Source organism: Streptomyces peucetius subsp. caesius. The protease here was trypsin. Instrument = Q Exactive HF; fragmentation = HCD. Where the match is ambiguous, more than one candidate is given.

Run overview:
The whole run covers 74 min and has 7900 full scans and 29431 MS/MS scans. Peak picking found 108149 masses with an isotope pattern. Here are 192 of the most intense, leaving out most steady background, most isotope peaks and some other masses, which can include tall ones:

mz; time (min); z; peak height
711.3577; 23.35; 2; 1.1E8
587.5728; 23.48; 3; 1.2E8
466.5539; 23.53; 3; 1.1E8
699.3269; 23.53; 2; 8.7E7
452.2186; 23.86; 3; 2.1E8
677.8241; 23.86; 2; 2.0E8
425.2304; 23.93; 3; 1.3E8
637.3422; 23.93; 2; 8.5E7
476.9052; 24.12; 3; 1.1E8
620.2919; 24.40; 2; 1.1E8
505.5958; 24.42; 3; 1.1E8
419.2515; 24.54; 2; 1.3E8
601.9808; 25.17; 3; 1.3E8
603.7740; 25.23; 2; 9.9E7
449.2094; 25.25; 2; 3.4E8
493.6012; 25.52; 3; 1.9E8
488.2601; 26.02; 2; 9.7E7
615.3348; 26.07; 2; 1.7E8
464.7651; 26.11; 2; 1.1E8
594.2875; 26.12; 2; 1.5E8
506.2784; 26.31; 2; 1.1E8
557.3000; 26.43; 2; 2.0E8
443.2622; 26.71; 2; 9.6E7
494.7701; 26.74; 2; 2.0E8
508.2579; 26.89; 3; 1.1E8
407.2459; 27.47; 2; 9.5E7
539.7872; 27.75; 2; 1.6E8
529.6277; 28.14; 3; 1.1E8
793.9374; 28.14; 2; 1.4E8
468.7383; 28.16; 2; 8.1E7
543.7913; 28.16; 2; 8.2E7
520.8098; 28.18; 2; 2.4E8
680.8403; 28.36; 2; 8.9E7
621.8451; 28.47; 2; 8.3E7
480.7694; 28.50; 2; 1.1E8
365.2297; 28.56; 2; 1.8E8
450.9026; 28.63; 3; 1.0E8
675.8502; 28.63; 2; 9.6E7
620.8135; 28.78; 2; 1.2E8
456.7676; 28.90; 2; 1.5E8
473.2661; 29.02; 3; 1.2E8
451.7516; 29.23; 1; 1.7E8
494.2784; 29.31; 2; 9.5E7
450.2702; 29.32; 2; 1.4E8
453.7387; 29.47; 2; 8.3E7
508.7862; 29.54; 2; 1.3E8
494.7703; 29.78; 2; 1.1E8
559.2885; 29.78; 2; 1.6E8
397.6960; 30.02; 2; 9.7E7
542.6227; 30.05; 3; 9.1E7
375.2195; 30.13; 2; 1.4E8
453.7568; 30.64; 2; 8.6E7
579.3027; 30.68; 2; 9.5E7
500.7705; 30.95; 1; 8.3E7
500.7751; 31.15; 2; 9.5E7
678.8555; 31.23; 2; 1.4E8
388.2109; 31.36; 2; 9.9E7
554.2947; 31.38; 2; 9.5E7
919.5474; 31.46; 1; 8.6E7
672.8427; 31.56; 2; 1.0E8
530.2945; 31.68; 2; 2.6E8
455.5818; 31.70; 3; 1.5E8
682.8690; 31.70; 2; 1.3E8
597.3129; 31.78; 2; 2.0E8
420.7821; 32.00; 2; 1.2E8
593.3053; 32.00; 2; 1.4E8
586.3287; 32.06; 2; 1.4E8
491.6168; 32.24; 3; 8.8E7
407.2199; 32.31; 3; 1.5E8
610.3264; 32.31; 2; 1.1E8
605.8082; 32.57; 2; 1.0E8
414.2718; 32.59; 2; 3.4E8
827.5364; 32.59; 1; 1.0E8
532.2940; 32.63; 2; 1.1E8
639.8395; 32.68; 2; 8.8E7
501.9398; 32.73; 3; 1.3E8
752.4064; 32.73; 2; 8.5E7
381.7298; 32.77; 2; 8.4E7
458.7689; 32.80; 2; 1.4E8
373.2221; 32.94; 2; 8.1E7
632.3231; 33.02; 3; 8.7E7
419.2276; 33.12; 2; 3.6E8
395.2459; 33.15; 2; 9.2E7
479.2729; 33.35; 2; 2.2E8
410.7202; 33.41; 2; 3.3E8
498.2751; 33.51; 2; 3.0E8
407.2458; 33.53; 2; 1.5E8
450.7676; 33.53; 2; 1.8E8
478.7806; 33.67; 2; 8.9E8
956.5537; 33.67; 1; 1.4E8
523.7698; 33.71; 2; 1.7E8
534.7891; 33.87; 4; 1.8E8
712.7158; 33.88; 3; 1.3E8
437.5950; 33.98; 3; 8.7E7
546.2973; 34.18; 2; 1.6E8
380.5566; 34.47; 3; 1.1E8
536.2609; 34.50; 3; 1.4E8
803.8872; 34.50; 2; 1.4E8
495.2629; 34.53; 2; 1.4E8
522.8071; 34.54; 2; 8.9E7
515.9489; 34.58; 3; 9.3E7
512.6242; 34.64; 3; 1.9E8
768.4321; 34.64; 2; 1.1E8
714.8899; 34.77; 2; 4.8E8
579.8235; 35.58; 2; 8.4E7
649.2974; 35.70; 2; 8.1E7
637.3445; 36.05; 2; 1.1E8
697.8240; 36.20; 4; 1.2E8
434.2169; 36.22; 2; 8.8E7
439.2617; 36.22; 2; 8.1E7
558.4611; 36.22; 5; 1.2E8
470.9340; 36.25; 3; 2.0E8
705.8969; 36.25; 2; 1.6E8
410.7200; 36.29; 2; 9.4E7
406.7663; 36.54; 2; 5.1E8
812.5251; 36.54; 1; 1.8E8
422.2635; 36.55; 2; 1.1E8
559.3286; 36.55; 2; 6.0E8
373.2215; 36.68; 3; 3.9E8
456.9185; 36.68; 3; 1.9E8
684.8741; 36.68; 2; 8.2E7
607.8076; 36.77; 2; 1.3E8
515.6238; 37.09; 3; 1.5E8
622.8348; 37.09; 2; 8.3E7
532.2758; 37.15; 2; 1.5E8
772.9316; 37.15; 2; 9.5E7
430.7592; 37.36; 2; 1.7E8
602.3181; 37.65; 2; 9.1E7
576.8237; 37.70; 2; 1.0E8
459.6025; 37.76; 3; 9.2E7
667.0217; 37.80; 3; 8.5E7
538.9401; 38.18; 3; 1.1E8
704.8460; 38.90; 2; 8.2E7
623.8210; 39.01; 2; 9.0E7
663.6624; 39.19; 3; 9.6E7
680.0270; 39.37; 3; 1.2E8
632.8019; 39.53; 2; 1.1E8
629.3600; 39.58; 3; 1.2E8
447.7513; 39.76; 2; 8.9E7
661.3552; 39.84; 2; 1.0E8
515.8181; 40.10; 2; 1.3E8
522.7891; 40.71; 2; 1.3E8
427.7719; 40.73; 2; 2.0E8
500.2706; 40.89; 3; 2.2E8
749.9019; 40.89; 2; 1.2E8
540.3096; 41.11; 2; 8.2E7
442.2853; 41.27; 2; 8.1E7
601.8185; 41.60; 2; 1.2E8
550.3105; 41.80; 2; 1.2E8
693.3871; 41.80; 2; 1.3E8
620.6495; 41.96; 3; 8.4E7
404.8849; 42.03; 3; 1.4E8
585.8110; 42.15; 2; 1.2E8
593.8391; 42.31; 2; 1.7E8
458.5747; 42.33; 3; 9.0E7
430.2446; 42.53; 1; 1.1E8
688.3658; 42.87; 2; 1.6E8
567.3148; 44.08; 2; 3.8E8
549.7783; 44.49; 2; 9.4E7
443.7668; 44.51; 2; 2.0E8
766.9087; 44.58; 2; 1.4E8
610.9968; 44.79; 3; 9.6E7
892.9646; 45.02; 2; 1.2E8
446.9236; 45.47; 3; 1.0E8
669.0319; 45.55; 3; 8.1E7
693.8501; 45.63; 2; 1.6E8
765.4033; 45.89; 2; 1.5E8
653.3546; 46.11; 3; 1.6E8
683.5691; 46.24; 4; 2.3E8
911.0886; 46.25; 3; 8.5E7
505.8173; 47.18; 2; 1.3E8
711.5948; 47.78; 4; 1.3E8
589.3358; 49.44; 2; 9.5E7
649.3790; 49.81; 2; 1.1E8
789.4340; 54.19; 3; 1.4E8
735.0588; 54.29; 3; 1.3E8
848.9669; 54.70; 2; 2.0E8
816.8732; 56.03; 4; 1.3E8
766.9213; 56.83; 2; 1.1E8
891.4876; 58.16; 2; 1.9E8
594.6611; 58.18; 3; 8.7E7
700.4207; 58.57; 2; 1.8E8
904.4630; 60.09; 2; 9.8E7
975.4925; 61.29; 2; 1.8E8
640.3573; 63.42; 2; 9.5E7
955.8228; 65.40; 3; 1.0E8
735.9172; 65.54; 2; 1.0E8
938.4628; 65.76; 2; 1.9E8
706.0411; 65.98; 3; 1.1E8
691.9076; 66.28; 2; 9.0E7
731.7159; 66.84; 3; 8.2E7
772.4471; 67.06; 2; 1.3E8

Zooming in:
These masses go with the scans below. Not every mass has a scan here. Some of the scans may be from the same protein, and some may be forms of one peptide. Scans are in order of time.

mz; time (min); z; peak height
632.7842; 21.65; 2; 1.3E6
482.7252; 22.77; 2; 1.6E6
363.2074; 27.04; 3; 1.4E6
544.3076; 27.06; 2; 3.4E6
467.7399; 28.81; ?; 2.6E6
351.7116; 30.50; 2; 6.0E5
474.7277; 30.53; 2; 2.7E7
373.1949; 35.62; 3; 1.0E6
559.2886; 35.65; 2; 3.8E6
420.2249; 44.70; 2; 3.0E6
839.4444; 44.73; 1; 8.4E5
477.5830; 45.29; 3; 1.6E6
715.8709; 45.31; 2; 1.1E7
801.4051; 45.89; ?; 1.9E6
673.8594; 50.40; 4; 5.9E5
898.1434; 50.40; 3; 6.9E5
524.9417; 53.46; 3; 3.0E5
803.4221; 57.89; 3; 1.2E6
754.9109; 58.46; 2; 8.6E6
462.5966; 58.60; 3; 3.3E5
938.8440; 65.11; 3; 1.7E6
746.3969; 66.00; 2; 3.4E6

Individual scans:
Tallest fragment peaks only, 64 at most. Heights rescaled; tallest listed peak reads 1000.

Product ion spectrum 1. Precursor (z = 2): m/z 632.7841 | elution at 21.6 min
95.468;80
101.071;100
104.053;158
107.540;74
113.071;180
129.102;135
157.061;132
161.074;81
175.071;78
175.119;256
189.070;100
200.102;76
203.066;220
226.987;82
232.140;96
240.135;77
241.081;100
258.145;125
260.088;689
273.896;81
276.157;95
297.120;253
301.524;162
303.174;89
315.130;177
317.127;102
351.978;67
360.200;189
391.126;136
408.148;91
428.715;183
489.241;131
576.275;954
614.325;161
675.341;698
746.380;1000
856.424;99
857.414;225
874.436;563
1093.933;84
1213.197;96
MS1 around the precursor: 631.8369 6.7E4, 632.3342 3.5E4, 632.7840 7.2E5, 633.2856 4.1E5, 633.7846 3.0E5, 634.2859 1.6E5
Possible sequences:
1. SDGMQAVSEQGR	99%
Protein: Mycothiol acetyltransferase (mshD, A0ABY6I7P0)
Labelled peaks:
175.119 y1
232.140 y2
360.200 y3
489.241 y4
576.275 y5
675.341 y6
746.380 y7
874.436 y8
203.066 b2
260.088 b3
391.126 b4
856.424 y8-H2O
857.414 y8-NH3
428.715 y8-H2O²⁺
175.071 a2
161.074 int GM-CO
189.070 int GM
200.102 int QA
240.135 int AVS-H2O
258.145 int AVS
297.120 int EQG-H2O
315.130 int EQG
317.127 int GMQ
101.071 Imm-Q
104.053 Imm-M

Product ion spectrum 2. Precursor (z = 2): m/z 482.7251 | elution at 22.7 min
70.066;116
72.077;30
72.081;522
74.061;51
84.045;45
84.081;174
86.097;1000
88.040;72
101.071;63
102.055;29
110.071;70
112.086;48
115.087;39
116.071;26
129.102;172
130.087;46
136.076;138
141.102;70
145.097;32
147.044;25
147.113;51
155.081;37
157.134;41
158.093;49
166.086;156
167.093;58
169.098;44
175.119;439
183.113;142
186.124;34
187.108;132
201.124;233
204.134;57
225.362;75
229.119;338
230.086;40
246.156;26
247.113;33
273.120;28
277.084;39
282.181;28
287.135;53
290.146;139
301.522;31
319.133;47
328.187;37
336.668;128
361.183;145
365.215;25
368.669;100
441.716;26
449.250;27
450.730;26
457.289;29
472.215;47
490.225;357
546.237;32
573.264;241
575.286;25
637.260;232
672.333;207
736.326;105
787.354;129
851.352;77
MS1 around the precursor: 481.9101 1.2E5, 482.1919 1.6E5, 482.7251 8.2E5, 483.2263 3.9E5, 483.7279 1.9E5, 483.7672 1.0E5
Possible sequences:
1. LDVM(+15.99)EADR	99%
Labelled peaks:
175.119 y1
290.146 y2
361.183 y3
490.225 y4
637.260 y5
319.133 y5²⁺
736.326 y6
368.669 y6²⁺
851.352 y7
229.119 b2
328.187 b3
158.093 y1-NH3
273.120 y2-NH3
472.215 y4-H2O
573.264 y5-CH4SO
287.135 y5-CH4SO²⁺
672.333 y6-CH4SO
336.668 y6-CH4SO²⁺
787.354 y7-CH4SO
201.124 a2
247.113 int VM(+15.99)
277.084 int M(+15.99)E
72.081 Imm-V
84.045 Imm-E-H2O
86.097 Imm-L/I
88.040 Imm-D
102.055 Imm-E
112.086 Imm-R-NH3

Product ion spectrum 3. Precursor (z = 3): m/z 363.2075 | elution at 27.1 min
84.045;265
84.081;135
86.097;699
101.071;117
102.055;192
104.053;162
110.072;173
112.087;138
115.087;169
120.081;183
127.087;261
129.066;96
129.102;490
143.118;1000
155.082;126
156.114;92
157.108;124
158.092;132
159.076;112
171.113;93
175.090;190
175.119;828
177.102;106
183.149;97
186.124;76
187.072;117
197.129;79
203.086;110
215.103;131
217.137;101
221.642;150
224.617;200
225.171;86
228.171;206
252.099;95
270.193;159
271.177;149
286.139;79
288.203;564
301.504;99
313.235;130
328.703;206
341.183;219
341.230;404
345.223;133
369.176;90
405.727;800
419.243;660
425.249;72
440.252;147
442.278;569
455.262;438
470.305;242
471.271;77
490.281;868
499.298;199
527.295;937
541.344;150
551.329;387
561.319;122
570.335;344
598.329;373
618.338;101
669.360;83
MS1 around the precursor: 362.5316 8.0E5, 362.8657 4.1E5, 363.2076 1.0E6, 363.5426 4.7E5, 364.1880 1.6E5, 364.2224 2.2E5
Possible sequences:
1. RIAEGAAMIR	99%
Protein: Pyridoxal 5'-phosphate synthase subunit PdxS (pdxS, A0ABY6I5F9)
Labelled peaks:
175.119 y1
288.203 y2
419.243 y3
490.281 y4
561.319 y5
618.338 y6
270.193 b2
341.230 b3
527.295 b5
598.329 b6
157.108 y1-H2O
158.092 y1-NH3
271.177 y2-NH3
127.087 b2-NH3²⁺
313.235 a3
499.298 a5
570.335 a6
101.071 int GA-CO
129.066 int GA
159.076 int EG-CO
175.090 int AM-CO
187.072 int EG
203.086 int AM
84.045 Imm-E-H2O
86.097 Imm-L/I
102.055 Imm-E
104.053 Imm-M
112.087 Imm-R-NH3

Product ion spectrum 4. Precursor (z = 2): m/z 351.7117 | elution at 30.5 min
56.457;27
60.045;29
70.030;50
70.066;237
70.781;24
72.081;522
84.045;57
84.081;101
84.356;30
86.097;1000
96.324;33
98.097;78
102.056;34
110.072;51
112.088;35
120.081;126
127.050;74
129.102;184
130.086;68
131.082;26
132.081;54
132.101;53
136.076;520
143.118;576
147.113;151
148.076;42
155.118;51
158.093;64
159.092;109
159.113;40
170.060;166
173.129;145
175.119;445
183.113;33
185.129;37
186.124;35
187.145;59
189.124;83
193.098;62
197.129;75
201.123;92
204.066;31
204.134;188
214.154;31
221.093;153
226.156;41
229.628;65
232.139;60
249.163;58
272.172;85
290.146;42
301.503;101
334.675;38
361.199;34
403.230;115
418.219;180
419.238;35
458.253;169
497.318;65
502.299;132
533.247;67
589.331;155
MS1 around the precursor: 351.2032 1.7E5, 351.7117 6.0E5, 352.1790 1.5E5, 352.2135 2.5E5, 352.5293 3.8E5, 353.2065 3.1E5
Possible sequences: no reliable match

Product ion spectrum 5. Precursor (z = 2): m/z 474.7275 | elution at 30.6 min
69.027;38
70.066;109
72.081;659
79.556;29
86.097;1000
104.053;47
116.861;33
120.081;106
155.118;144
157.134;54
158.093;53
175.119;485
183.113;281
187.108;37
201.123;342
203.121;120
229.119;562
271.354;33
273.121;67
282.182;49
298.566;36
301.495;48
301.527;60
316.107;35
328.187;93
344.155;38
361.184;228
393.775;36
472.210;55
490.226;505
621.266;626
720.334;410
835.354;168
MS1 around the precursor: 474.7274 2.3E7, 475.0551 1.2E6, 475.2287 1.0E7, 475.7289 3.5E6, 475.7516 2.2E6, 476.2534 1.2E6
Against scan 2, this peptide measures about 16.00 Da lighter. Shared peaks include that scan's b2, b3, y1, y3 and y4. Shifted by that mass: that scan's y5 to 621.266, y6 to 720.334, y7 to 835.354.
Possible sequences:
1. LDVMEADR	99%
Labelled peaks:
175.119 y1
361.184 y3
490.226 y4
621.266 y5
720.334 y6
835.354 y7
229.119 b2
328.187 b3
158.093 y1-NH3
273.121 y2-NH3
344.155 y3-NH3
472.210 y4-H2O
201.123 a2
72.081 Imm-V
86.097 Imm-L/I
104.053 Imm-M

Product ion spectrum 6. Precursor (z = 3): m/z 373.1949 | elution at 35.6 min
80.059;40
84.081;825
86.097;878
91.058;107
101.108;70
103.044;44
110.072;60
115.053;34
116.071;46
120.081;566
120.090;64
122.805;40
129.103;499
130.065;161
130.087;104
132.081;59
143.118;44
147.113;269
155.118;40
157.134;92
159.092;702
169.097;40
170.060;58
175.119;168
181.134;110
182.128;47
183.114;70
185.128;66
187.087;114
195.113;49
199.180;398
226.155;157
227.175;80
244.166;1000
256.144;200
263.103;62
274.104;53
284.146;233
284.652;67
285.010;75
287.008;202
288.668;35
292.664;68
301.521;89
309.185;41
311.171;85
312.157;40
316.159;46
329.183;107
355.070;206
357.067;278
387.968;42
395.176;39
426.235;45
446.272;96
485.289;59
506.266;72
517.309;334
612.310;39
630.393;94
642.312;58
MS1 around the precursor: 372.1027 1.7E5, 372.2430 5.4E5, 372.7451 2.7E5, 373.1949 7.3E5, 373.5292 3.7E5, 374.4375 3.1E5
Possible sequences:
1. KAEPWFDPK	99%
Protein: Mycothiol acetyltransferase (mshD, A0ABY6I7P0)
Labelled peaks:
147.113 y1
244.166 y2
506.266 y4
329.183 b3
426.235 b4
612.310 b5
129.103 y1-H2O
130.087 y1-NH3
226.155 y2-H2O
182.128 b2-H2O
183.114 b2-NH3
311.171 b3-H2O
312.157 b3-NH3
101.108 a1
84.081 Imm-K-NH3
120.081 Imm-F
159.092 Imm-W

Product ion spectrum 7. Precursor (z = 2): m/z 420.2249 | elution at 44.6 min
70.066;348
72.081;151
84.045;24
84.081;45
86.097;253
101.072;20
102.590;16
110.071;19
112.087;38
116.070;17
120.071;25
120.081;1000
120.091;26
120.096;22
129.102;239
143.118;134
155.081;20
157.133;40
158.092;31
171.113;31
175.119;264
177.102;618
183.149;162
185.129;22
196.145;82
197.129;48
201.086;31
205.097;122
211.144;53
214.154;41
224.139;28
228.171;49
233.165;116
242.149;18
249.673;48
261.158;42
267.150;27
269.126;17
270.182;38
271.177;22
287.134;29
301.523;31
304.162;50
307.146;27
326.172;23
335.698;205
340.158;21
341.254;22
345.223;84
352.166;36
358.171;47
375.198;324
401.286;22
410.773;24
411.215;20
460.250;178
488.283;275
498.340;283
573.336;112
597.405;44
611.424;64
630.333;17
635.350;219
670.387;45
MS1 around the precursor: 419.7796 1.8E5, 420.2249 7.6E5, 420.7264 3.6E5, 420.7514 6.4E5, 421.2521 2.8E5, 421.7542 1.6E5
Possible sequences:
1. GFFLAER	99%
Protein: Mycothiol acetyltransferase (mshD, A0ABY6I7P0)
Labelled peaks:
175.119 y1
304.162 y2
375.198 y3
488.283 y4
635.350 y5
205.097 b2
352.166 b3
158.092 y1-NH3
287.134 y2-NH3
358.171 y3-NH3
177.102 a2
411.215 precursor-H2O²⁺
157.133 int LA-CO
185.129 int LA
201.086 int AE
233.165 int FL-CO
261.158 int FL
84.045 Imm-E-H2O
86.097 Imm-L/I
112.087 Imm-R-NH3
120.081 Imm-F

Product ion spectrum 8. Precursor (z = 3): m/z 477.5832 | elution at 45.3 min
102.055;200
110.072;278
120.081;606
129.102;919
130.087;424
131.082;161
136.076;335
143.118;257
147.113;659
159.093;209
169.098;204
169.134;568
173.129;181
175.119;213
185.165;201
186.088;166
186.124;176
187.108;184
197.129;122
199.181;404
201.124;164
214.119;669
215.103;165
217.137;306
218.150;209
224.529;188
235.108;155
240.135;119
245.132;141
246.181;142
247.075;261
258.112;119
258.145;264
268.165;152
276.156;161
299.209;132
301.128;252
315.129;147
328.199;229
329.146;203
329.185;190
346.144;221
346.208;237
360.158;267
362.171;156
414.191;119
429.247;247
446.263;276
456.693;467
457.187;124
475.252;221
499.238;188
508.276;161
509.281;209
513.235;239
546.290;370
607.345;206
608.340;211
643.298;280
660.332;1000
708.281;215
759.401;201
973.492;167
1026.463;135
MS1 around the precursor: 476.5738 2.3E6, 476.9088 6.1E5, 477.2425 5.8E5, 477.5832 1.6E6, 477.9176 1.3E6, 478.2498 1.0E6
Possible sequences:
1. GGVIMDVVNAEQAK	99%
Protein: Pyridoxal 5'-phosphate synthase subunit PdxS (pdxS, A0ABY6I5F9)
Labelled peaks:
147.113 y1
218.150 y2
346.208 y3
475.252 y4
546.290 y5
660.332 y6
759.401 y7
973.492 y9
214.119 b3
129.102 y1-H2O
130.087 y1-NH3
201.124 y2-NH3
328.199 y3-H2O
329.185 y3-NH3
186.124 a3
315.129 int NAE
329.146 int AEQ
346.144 int MDV
360.158 int IMD
102.055 Imm-E

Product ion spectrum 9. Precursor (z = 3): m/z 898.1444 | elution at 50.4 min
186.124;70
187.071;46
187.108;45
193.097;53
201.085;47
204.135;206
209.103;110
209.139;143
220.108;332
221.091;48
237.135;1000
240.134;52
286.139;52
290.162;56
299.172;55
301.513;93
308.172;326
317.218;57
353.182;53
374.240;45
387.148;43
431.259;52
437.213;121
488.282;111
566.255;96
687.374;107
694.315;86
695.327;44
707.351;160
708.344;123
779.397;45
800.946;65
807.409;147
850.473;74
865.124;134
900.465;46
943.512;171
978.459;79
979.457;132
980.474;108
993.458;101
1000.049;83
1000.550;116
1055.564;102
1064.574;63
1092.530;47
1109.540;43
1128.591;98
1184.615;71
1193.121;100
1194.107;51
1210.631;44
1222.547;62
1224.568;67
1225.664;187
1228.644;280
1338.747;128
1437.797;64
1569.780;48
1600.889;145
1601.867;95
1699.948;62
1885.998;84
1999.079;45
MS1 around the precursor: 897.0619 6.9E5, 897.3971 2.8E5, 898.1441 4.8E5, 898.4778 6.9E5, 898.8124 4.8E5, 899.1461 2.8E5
Possible sequences:
1. VHAEEQLGEVYVLGIRPDAQGGGLGK	99%
Protein: Mycothiol acetyltransferase (mshD, A0ABY6I7P0)
Labelled peaks:
204.135 y2
317.218 y3
374.240 y4
431.259 y5
488.282 y6
687.374 y8
1055.564 y11
1225.664 y13
1338.747 y14
1437.797 y15
1600.889 y16
800.946 y16²⁺
1699.948 y17
850.473 y17²⁺
1885.998 y19
943.512 y19²⁺
1999.079 y20
1000.049 y20²⁺
1128.591 y22²⁺
1193.121 y23²⁺
1228.644 y24²⁺
237.135 b2
308.172 b3
437.213 b4
566.255 b5
694.315 b6
807.409 b7
993.458 b9
1092.530 b10
186.124 y2-H2O
187.108 y2-NH3
1184.615 y23-NH3²⁺
290.162 b3-H2O
209.139 a2
187.071 int GE
201.085 int AE
209.103 int HA
286.139 int GEV
299.172 int QLG
387.148 int EEQ
1000.550 y20²⁺+i

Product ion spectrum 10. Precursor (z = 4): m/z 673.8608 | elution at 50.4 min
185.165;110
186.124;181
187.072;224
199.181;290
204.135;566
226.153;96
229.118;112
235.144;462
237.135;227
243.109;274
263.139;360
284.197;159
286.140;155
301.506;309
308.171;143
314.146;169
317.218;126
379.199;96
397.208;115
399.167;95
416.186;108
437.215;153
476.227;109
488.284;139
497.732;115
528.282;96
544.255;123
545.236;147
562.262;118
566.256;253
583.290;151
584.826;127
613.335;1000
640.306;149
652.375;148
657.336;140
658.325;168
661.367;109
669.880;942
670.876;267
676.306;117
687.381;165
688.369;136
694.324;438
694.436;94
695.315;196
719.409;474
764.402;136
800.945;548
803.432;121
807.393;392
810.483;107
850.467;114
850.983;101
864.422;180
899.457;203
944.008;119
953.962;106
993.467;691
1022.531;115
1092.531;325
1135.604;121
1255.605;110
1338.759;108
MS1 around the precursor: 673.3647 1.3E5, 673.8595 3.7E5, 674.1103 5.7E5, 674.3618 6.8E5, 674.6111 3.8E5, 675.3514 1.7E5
The same neutral mass as scan 9, in a different charge state and at about the same time. Recurring here: that scan's b10, y2, y3, y6, y8, y14, y16²⁺ and y17²⁺.
Possible sequences:
1. VHAEEQLGEVYVLGIRPDAQGGGLGK	99%
Protein: Mycothiol acetyltransferase (mshD, A0ABY6I7P0)
Labelled peaks:
204.135 y2
317.218 y3
488.284 y6
687.381 y8
899.457 y10
528.282 y11²⁺
584.826 y12²⁺
613.335 y13²⁺
1338.759 y14
669.880 y14²⁺
719.409 y15²⁺
800.945 y16²⁺
850.467 y17²⁺
237.135 b2
308.171 b3
437.215 b4
566.256 b5
694.324 b6
807.393 b7
864.422 b8
993.467 b9
1092.531 b10
1255.605 b11
186.124 y2-H2O
661.367 y14-NH3²⁺
676.306 b6-H2O
187.072 int GE
229.118 int EV
235.144 int VY-CO
243.109 int QGG
263.139 int VY
284.197 int LGI
286.140 int GEV
314.146 int AQGG

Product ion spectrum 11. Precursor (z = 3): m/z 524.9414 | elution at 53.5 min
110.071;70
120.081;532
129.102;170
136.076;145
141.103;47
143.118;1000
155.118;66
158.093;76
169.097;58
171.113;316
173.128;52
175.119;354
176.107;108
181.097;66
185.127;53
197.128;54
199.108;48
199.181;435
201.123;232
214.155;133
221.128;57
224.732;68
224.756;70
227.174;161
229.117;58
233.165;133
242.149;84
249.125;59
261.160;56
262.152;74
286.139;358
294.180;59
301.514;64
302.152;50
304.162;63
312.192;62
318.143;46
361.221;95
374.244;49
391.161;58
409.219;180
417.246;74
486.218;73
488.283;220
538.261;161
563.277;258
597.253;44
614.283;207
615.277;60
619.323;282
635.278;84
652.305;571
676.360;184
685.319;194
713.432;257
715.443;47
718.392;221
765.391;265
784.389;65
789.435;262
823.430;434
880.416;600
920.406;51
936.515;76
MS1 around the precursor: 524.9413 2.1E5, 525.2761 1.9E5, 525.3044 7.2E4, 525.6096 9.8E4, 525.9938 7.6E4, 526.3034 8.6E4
Possible sequences:
1. (+57.02)-IAEDAGAVAVMALER	85%
Protein: Pyridoxal 5'-phosphate synthase subunit PdxS (pdxS, A0ABY6I5F9)
Labelled peaks:
175.119 y1
304.162 y2
417.246 y3
488.283 y4
619.323 y5
718.392 y6
789.435 y7
171.113 b1
242.149 b2
486.218 b4
614.283 b6
685.319 b7
784.389 b8
158.093 y1-NH3
143.118 a1
214.155 a2
302.152 int AVM

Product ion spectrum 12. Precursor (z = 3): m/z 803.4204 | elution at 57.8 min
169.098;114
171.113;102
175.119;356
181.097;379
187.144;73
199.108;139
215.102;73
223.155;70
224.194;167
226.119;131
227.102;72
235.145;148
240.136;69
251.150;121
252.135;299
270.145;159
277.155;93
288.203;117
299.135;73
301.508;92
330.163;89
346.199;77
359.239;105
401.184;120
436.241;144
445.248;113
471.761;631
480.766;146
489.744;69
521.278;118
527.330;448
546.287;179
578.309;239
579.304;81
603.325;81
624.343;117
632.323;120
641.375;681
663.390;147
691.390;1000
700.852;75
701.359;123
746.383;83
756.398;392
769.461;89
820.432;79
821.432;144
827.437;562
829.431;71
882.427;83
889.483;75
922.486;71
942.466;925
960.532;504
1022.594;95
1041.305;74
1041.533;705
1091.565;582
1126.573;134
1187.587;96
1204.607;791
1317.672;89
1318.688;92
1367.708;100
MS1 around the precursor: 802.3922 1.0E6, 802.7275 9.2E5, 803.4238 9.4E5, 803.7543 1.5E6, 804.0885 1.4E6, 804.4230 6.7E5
Possible sequences:
1. HLAAQGLPTAMLYVDADNPAALR	99%
Protein: Mycothiol acetyltransferase (mshD, A0ABY6I7P0)
Labelled peaks:
175.119 y1
288.203 y2
359.239 y3
527.330 y5
641.375 y6
756.398 y7
827.437 y8
942.466 y9
1041.533 y10
1204.607 y11
1317.672 y12
251.150 b2
521.278 b5
578.309 b6
691.390 b7
346.199 b7²⁺
889.483 b9
445.248 b9²⁺
960.532 b10
480.766 b10²⁺
1091.565 b11
546.287 b11²⁺
1367.708 b13
624.343 y6-NH3
436.241 b9-H2O²⁺
471.761 b10-H2O²⁺
223.155 a2
663.390 a7
169.098 int PA
171.113 int GL
181.097 int PT-H2O
199.108 int PT
215.102 int VD
240.136 int PAA
252.135 int PTA-H2O
270.145 int PTA
277.155 int LY
401.184 int PTAM

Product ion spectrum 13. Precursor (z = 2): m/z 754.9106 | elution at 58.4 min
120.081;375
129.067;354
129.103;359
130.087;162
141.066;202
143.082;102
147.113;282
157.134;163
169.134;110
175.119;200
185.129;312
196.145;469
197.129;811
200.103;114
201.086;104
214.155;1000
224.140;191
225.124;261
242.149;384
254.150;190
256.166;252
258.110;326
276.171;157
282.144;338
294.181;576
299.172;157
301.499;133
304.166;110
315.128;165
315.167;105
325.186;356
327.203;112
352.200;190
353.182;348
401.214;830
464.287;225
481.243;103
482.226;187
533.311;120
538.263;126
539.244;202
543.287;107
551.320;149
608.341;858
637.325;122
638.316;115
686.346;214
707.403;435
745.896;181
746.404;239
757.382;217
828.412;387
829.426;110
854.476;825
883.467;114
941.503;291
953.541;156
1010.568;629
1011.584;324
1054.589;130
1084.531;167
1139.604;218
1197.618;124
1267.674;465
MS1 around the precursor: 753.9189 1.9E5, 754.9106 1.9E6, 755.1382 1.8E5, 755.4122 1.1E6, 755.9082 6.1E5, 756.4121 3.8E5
Possible sequences:
1. QLGAEGVFVGSGIFK	99%
Protein: Pyridoxal 5'-phosphate synthase subunit PdxS (pdxS, A0ABY6I5F9)
Labelled peaks:
147.113 y1
294.181 y2
464.287 y4
551.320 y5
608.341 y6
707.403 y7
854.476 y8
953.541 y9
1010.568 y10
1139.604 y11
1267.674 y13
242.149 b2
299.172 b3
129.103 y1-H2O
130.087 y1-NH3
276.171 y2-H2O
533.311 y5-H2O
224.140 b2-H2O
225.124 b2-NH3
282.144 b3-NH3
352.200 b4-H2O
353.182 b4-NH3
481.243 b5-H2O
482.226 b5-NH3
538.263 b6-H2O
539.244 b6-NH3
637.325 b7-H2O
638.316 b7-NH3
883.467 b9-H2O
1084.531 b12-H2O
1197.618 b13-H2O
214.155 a2
745.896 precursor-H2O²⁺
746.404 precursor-NH3²⁺
129.067 int GA
201.086 int AE
258.110 int GAE
304.166 int GVF
315.128 int GAEG
315.167 int GSGI
120.081 Imm-F
Likely co-fragmented peptide: LAAAQLLAAGLDPER (2+, m/z 754.93): y1 175.119, b2 185.129, b3 256.166, b4 327.203, y3 401.214, y6 686.346, y7 757.382, y9 941.503, y10 1054.589

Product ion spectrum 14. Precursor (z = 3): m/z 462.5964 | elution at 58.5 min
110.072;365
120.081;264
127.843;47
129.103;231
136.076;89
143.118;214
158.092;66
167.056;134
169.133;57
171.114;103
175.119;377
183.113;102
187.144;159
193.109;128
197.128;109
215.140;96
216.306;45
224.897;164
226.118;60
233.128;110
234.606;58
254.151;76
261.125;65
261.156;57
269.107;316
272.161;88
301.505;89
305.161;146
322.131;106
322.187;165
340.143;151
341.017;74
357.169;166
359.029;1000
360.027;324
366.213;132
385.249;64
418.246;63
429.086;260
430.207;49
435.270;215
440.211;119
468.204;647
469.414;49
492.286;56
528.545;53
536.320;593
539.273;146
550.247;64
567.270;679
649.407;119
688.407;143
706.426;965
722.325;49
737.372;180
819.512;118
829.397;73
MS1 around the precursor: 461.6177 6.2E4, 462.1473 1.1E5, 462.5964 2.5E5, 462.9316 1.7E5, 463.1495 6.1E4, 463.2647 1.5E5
Possible sequences:
1. HMAQVLGLTLFR	99%
Protein: Mycothiol acetyltransferase (mshD, A0ABY6I7P0)
Labelled peaks:
175.119 y1
322.187 y2
435.270 y3
536.320 y4
649.407 y5
706.426 y6
819.512 y7
269.107 b2
340.143 b3
468.204 b4
234.606 b4²⁺
567.270 b5
737.372 b7
158.092 y1-NH3
305.161 y2-NH3
418.246 y3-NH3
688.407 y6-H2O
322.131 b3-H2O
550.247 b5-NH3
440.211 a4
539.273 a5
143.118 int LG-CO
171.114 int LG
187.144 int LT-CO
197.128 int LT-H2O
215.140 int LT
254.151 int GLT-H2O
272.161 int GLT
110.072 Imm-H
120.081 Imm-F

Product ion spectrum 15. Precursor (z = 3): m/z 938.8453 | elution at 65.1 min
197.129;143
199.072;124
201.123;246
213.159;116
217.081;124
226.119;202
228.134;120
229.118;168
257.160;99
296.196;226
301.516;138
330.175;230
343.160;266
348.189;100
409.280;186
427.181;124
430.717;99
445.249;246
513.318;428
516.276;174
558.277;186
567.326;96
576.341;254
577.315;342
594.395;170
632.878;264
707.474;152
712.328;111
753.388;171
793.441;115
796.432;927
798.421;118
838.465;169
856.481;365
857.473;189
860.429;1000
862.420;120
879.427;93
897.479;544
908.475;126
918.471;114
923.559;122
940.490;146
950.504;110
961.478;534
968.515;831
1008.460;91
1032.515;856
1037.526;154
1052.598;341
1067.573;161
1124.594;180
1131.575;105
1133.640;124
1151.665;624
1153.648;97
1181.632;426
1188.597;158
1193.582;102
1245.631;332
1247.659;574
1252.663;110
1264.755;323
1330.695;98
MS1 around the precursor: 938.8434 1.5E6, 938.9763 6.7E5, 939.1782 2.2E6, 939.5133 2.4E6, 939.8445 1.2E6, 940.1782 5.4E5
Possible sequences:
1. EVSELGKLPVVLFSAGGVATPADAALM(+15.99)R	90%
Protein: Pyridoxal 5'-phosphate synthase subunit PdxS (pdxS, A0ABY6I5F9)
Labelled peaks:
577.315 y5
860.429 y8
430.717 y8²⁺
961.478 y9
1032.515 y10
1131.575 y11
1188.597 y12
1245.631 y13
229.118 b2
558.277 b5
856.481 b8
1052.598 b10
1151.665 b11
576.341 b11²⁺
1264.755 b12
632.878 b12²⁺
513.318 y5-CH4SO
796.432 y8-CH4SO
897.479 y9-CH4SO
968.515 y10-CH4SO
1252.663 y14-CH4SO
427.181 b4-H2O
838.465 b8-H2O
567.326 b11-H2O²⁺
1181.632 b25-H2O²⁺
201.123 a2
197.129 int PV
199.072 int SE-H2O
213.159 int VL
217.081 int SE
228.134 int GVA
296.196 int PVV
348.189 int LFS
409.280 int LPVV

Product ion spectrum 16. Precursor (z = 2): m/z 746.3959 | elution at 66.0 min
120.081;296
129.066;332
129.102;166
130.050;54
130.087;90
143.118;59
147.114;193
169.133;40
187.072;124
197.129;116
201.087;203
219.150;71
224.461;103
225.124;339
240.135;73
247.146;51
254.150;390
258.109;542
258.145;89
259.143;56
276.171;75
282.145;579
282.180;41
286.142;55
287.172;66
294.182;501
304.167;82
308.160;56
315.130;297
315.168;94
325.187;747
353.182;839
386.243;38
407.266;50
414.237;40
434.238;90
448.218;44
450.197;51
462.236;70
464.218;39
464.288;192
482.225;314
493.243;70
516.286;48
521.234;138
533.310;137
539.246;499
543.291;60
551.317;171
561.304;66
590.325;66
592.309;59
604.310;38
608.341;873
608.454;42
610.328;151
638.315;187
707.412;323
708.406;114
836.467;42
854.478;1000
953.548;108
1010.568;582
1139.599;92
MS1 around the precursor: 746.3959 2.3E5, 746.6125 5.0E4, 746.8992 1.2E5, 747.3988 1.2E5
Against scan 13, this peptide measures about 17.03 Da lighter. Recurring here: scan 13's y2, y4, y5, y6, y7, y8, y9 and y10. Moved by the same mass: that scan's b2 to 225.124, b3 to 282.145.
Possible sequences:
1. (-17.03)-QLGAEGVFVGSGIFK	99%
Protein: Pyridoxal 5'-phosphate synthase subunit PdxS (pdxS, A0ABY6I5F9)
Labelled peaks:
147.114 y1
294.182 y2
407.266 y3
464.288 y4
551.317 y5
608.341 y6
707.412 y7
854.478 y8
953.548 y9
1010.568 y10
225.124 b2
282.145 b3
353.182 b4
482.225 b5
539.246 b6
638.315 b7
129.102 y1-H2O
130.087 y1-NH3
276.171 y2-H2O
533.310 y5-H2O
590.325 y6-H2O
836.467 y8-H2O
561.304 y11-H2O²⁺
464.218 b5-H2O
521.234 b6-H2O
197.129 a2
254.150 a3
325.187 a4
129.066 int GA
187.072 int EG
201.087 int AE
219.150 int VF-CO
240.135 int SGI-H2O
247.146 int VF
258.109 int GAE
258.145 int SGI
286.142 int EGV
304.167 int GVF
315.130 int GAEG
315.168 int GSGI
120.081 Imm-F

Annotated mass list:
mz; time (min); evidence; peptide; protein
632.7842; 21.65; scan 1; SDGMQAVSEQGR; mshD
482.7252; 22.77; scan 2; LDVM(+15.99)EADR; -
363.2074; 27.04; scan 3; RIAEGAAMIR; pdxS
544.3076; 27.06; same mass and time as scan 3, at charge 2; RIAEGAAMIR; pdxS
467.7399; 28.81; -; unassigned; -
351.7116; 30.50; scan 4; unassigned; -
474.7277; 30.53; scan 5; LDVMEADR; -
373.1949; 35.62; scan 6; KAEPWFDPK; mshD
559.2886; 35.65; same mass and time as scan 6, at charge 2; KAEPWFDPK; mshD
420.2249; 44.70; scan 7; GFFLAER; mshD
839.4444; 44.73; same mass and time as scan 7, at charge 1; GFFLAER; mshD
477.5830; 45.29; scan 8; GGVIMDVVNAEQAK; pdxS
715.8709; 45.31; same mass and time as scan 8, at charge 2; GGVIMDVVNAEQAK; pdxS
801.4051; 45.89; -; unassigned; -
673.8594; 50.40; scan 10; VHAEEQLGEVYVLGIRPDAQGGGLGK; mshD
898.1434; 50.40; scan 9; VHAEEQLGEVYVLGIRPDAQGGGLGK; mshD
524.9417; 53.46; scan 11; (+57.02)-IAEDAGAVAVMALER; pdxS
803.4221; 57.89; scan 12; HLAAQGLPTAMLYVDADNPAALR; mshD
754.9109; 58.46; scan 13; QLGAEGVFVGSGIFK; pdxS
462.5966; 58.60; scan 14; HMAQVLGLTLFR; mshD
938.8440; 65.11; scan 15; EVSELGKLPVVLFSAGGVATPADAALM(+15.99)R; pdxS
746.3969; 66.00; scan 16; (-17.03)-QLGAEGVFVGSGIFK; pdxS

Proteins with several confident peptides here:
- Scans 1, 6, 7, 9, 10, 12 and 14: 6 peptides of Mycothiol acetyltransferase (mshD, A0ABY6I7P0). These scans cover residues 38-49, 130-141, 204-219, 231-256 and 265-287 of its 307 residues.
- Scans 3, 8, 11, 13, 15 and 16: 5 peptides of Pyridoxal 5'-phosphate synthase subunit PdxS (pdxS, A0ABY6I5F9). These scans cover residues 27-55, 146-155 and 206-248 of its 302 residues.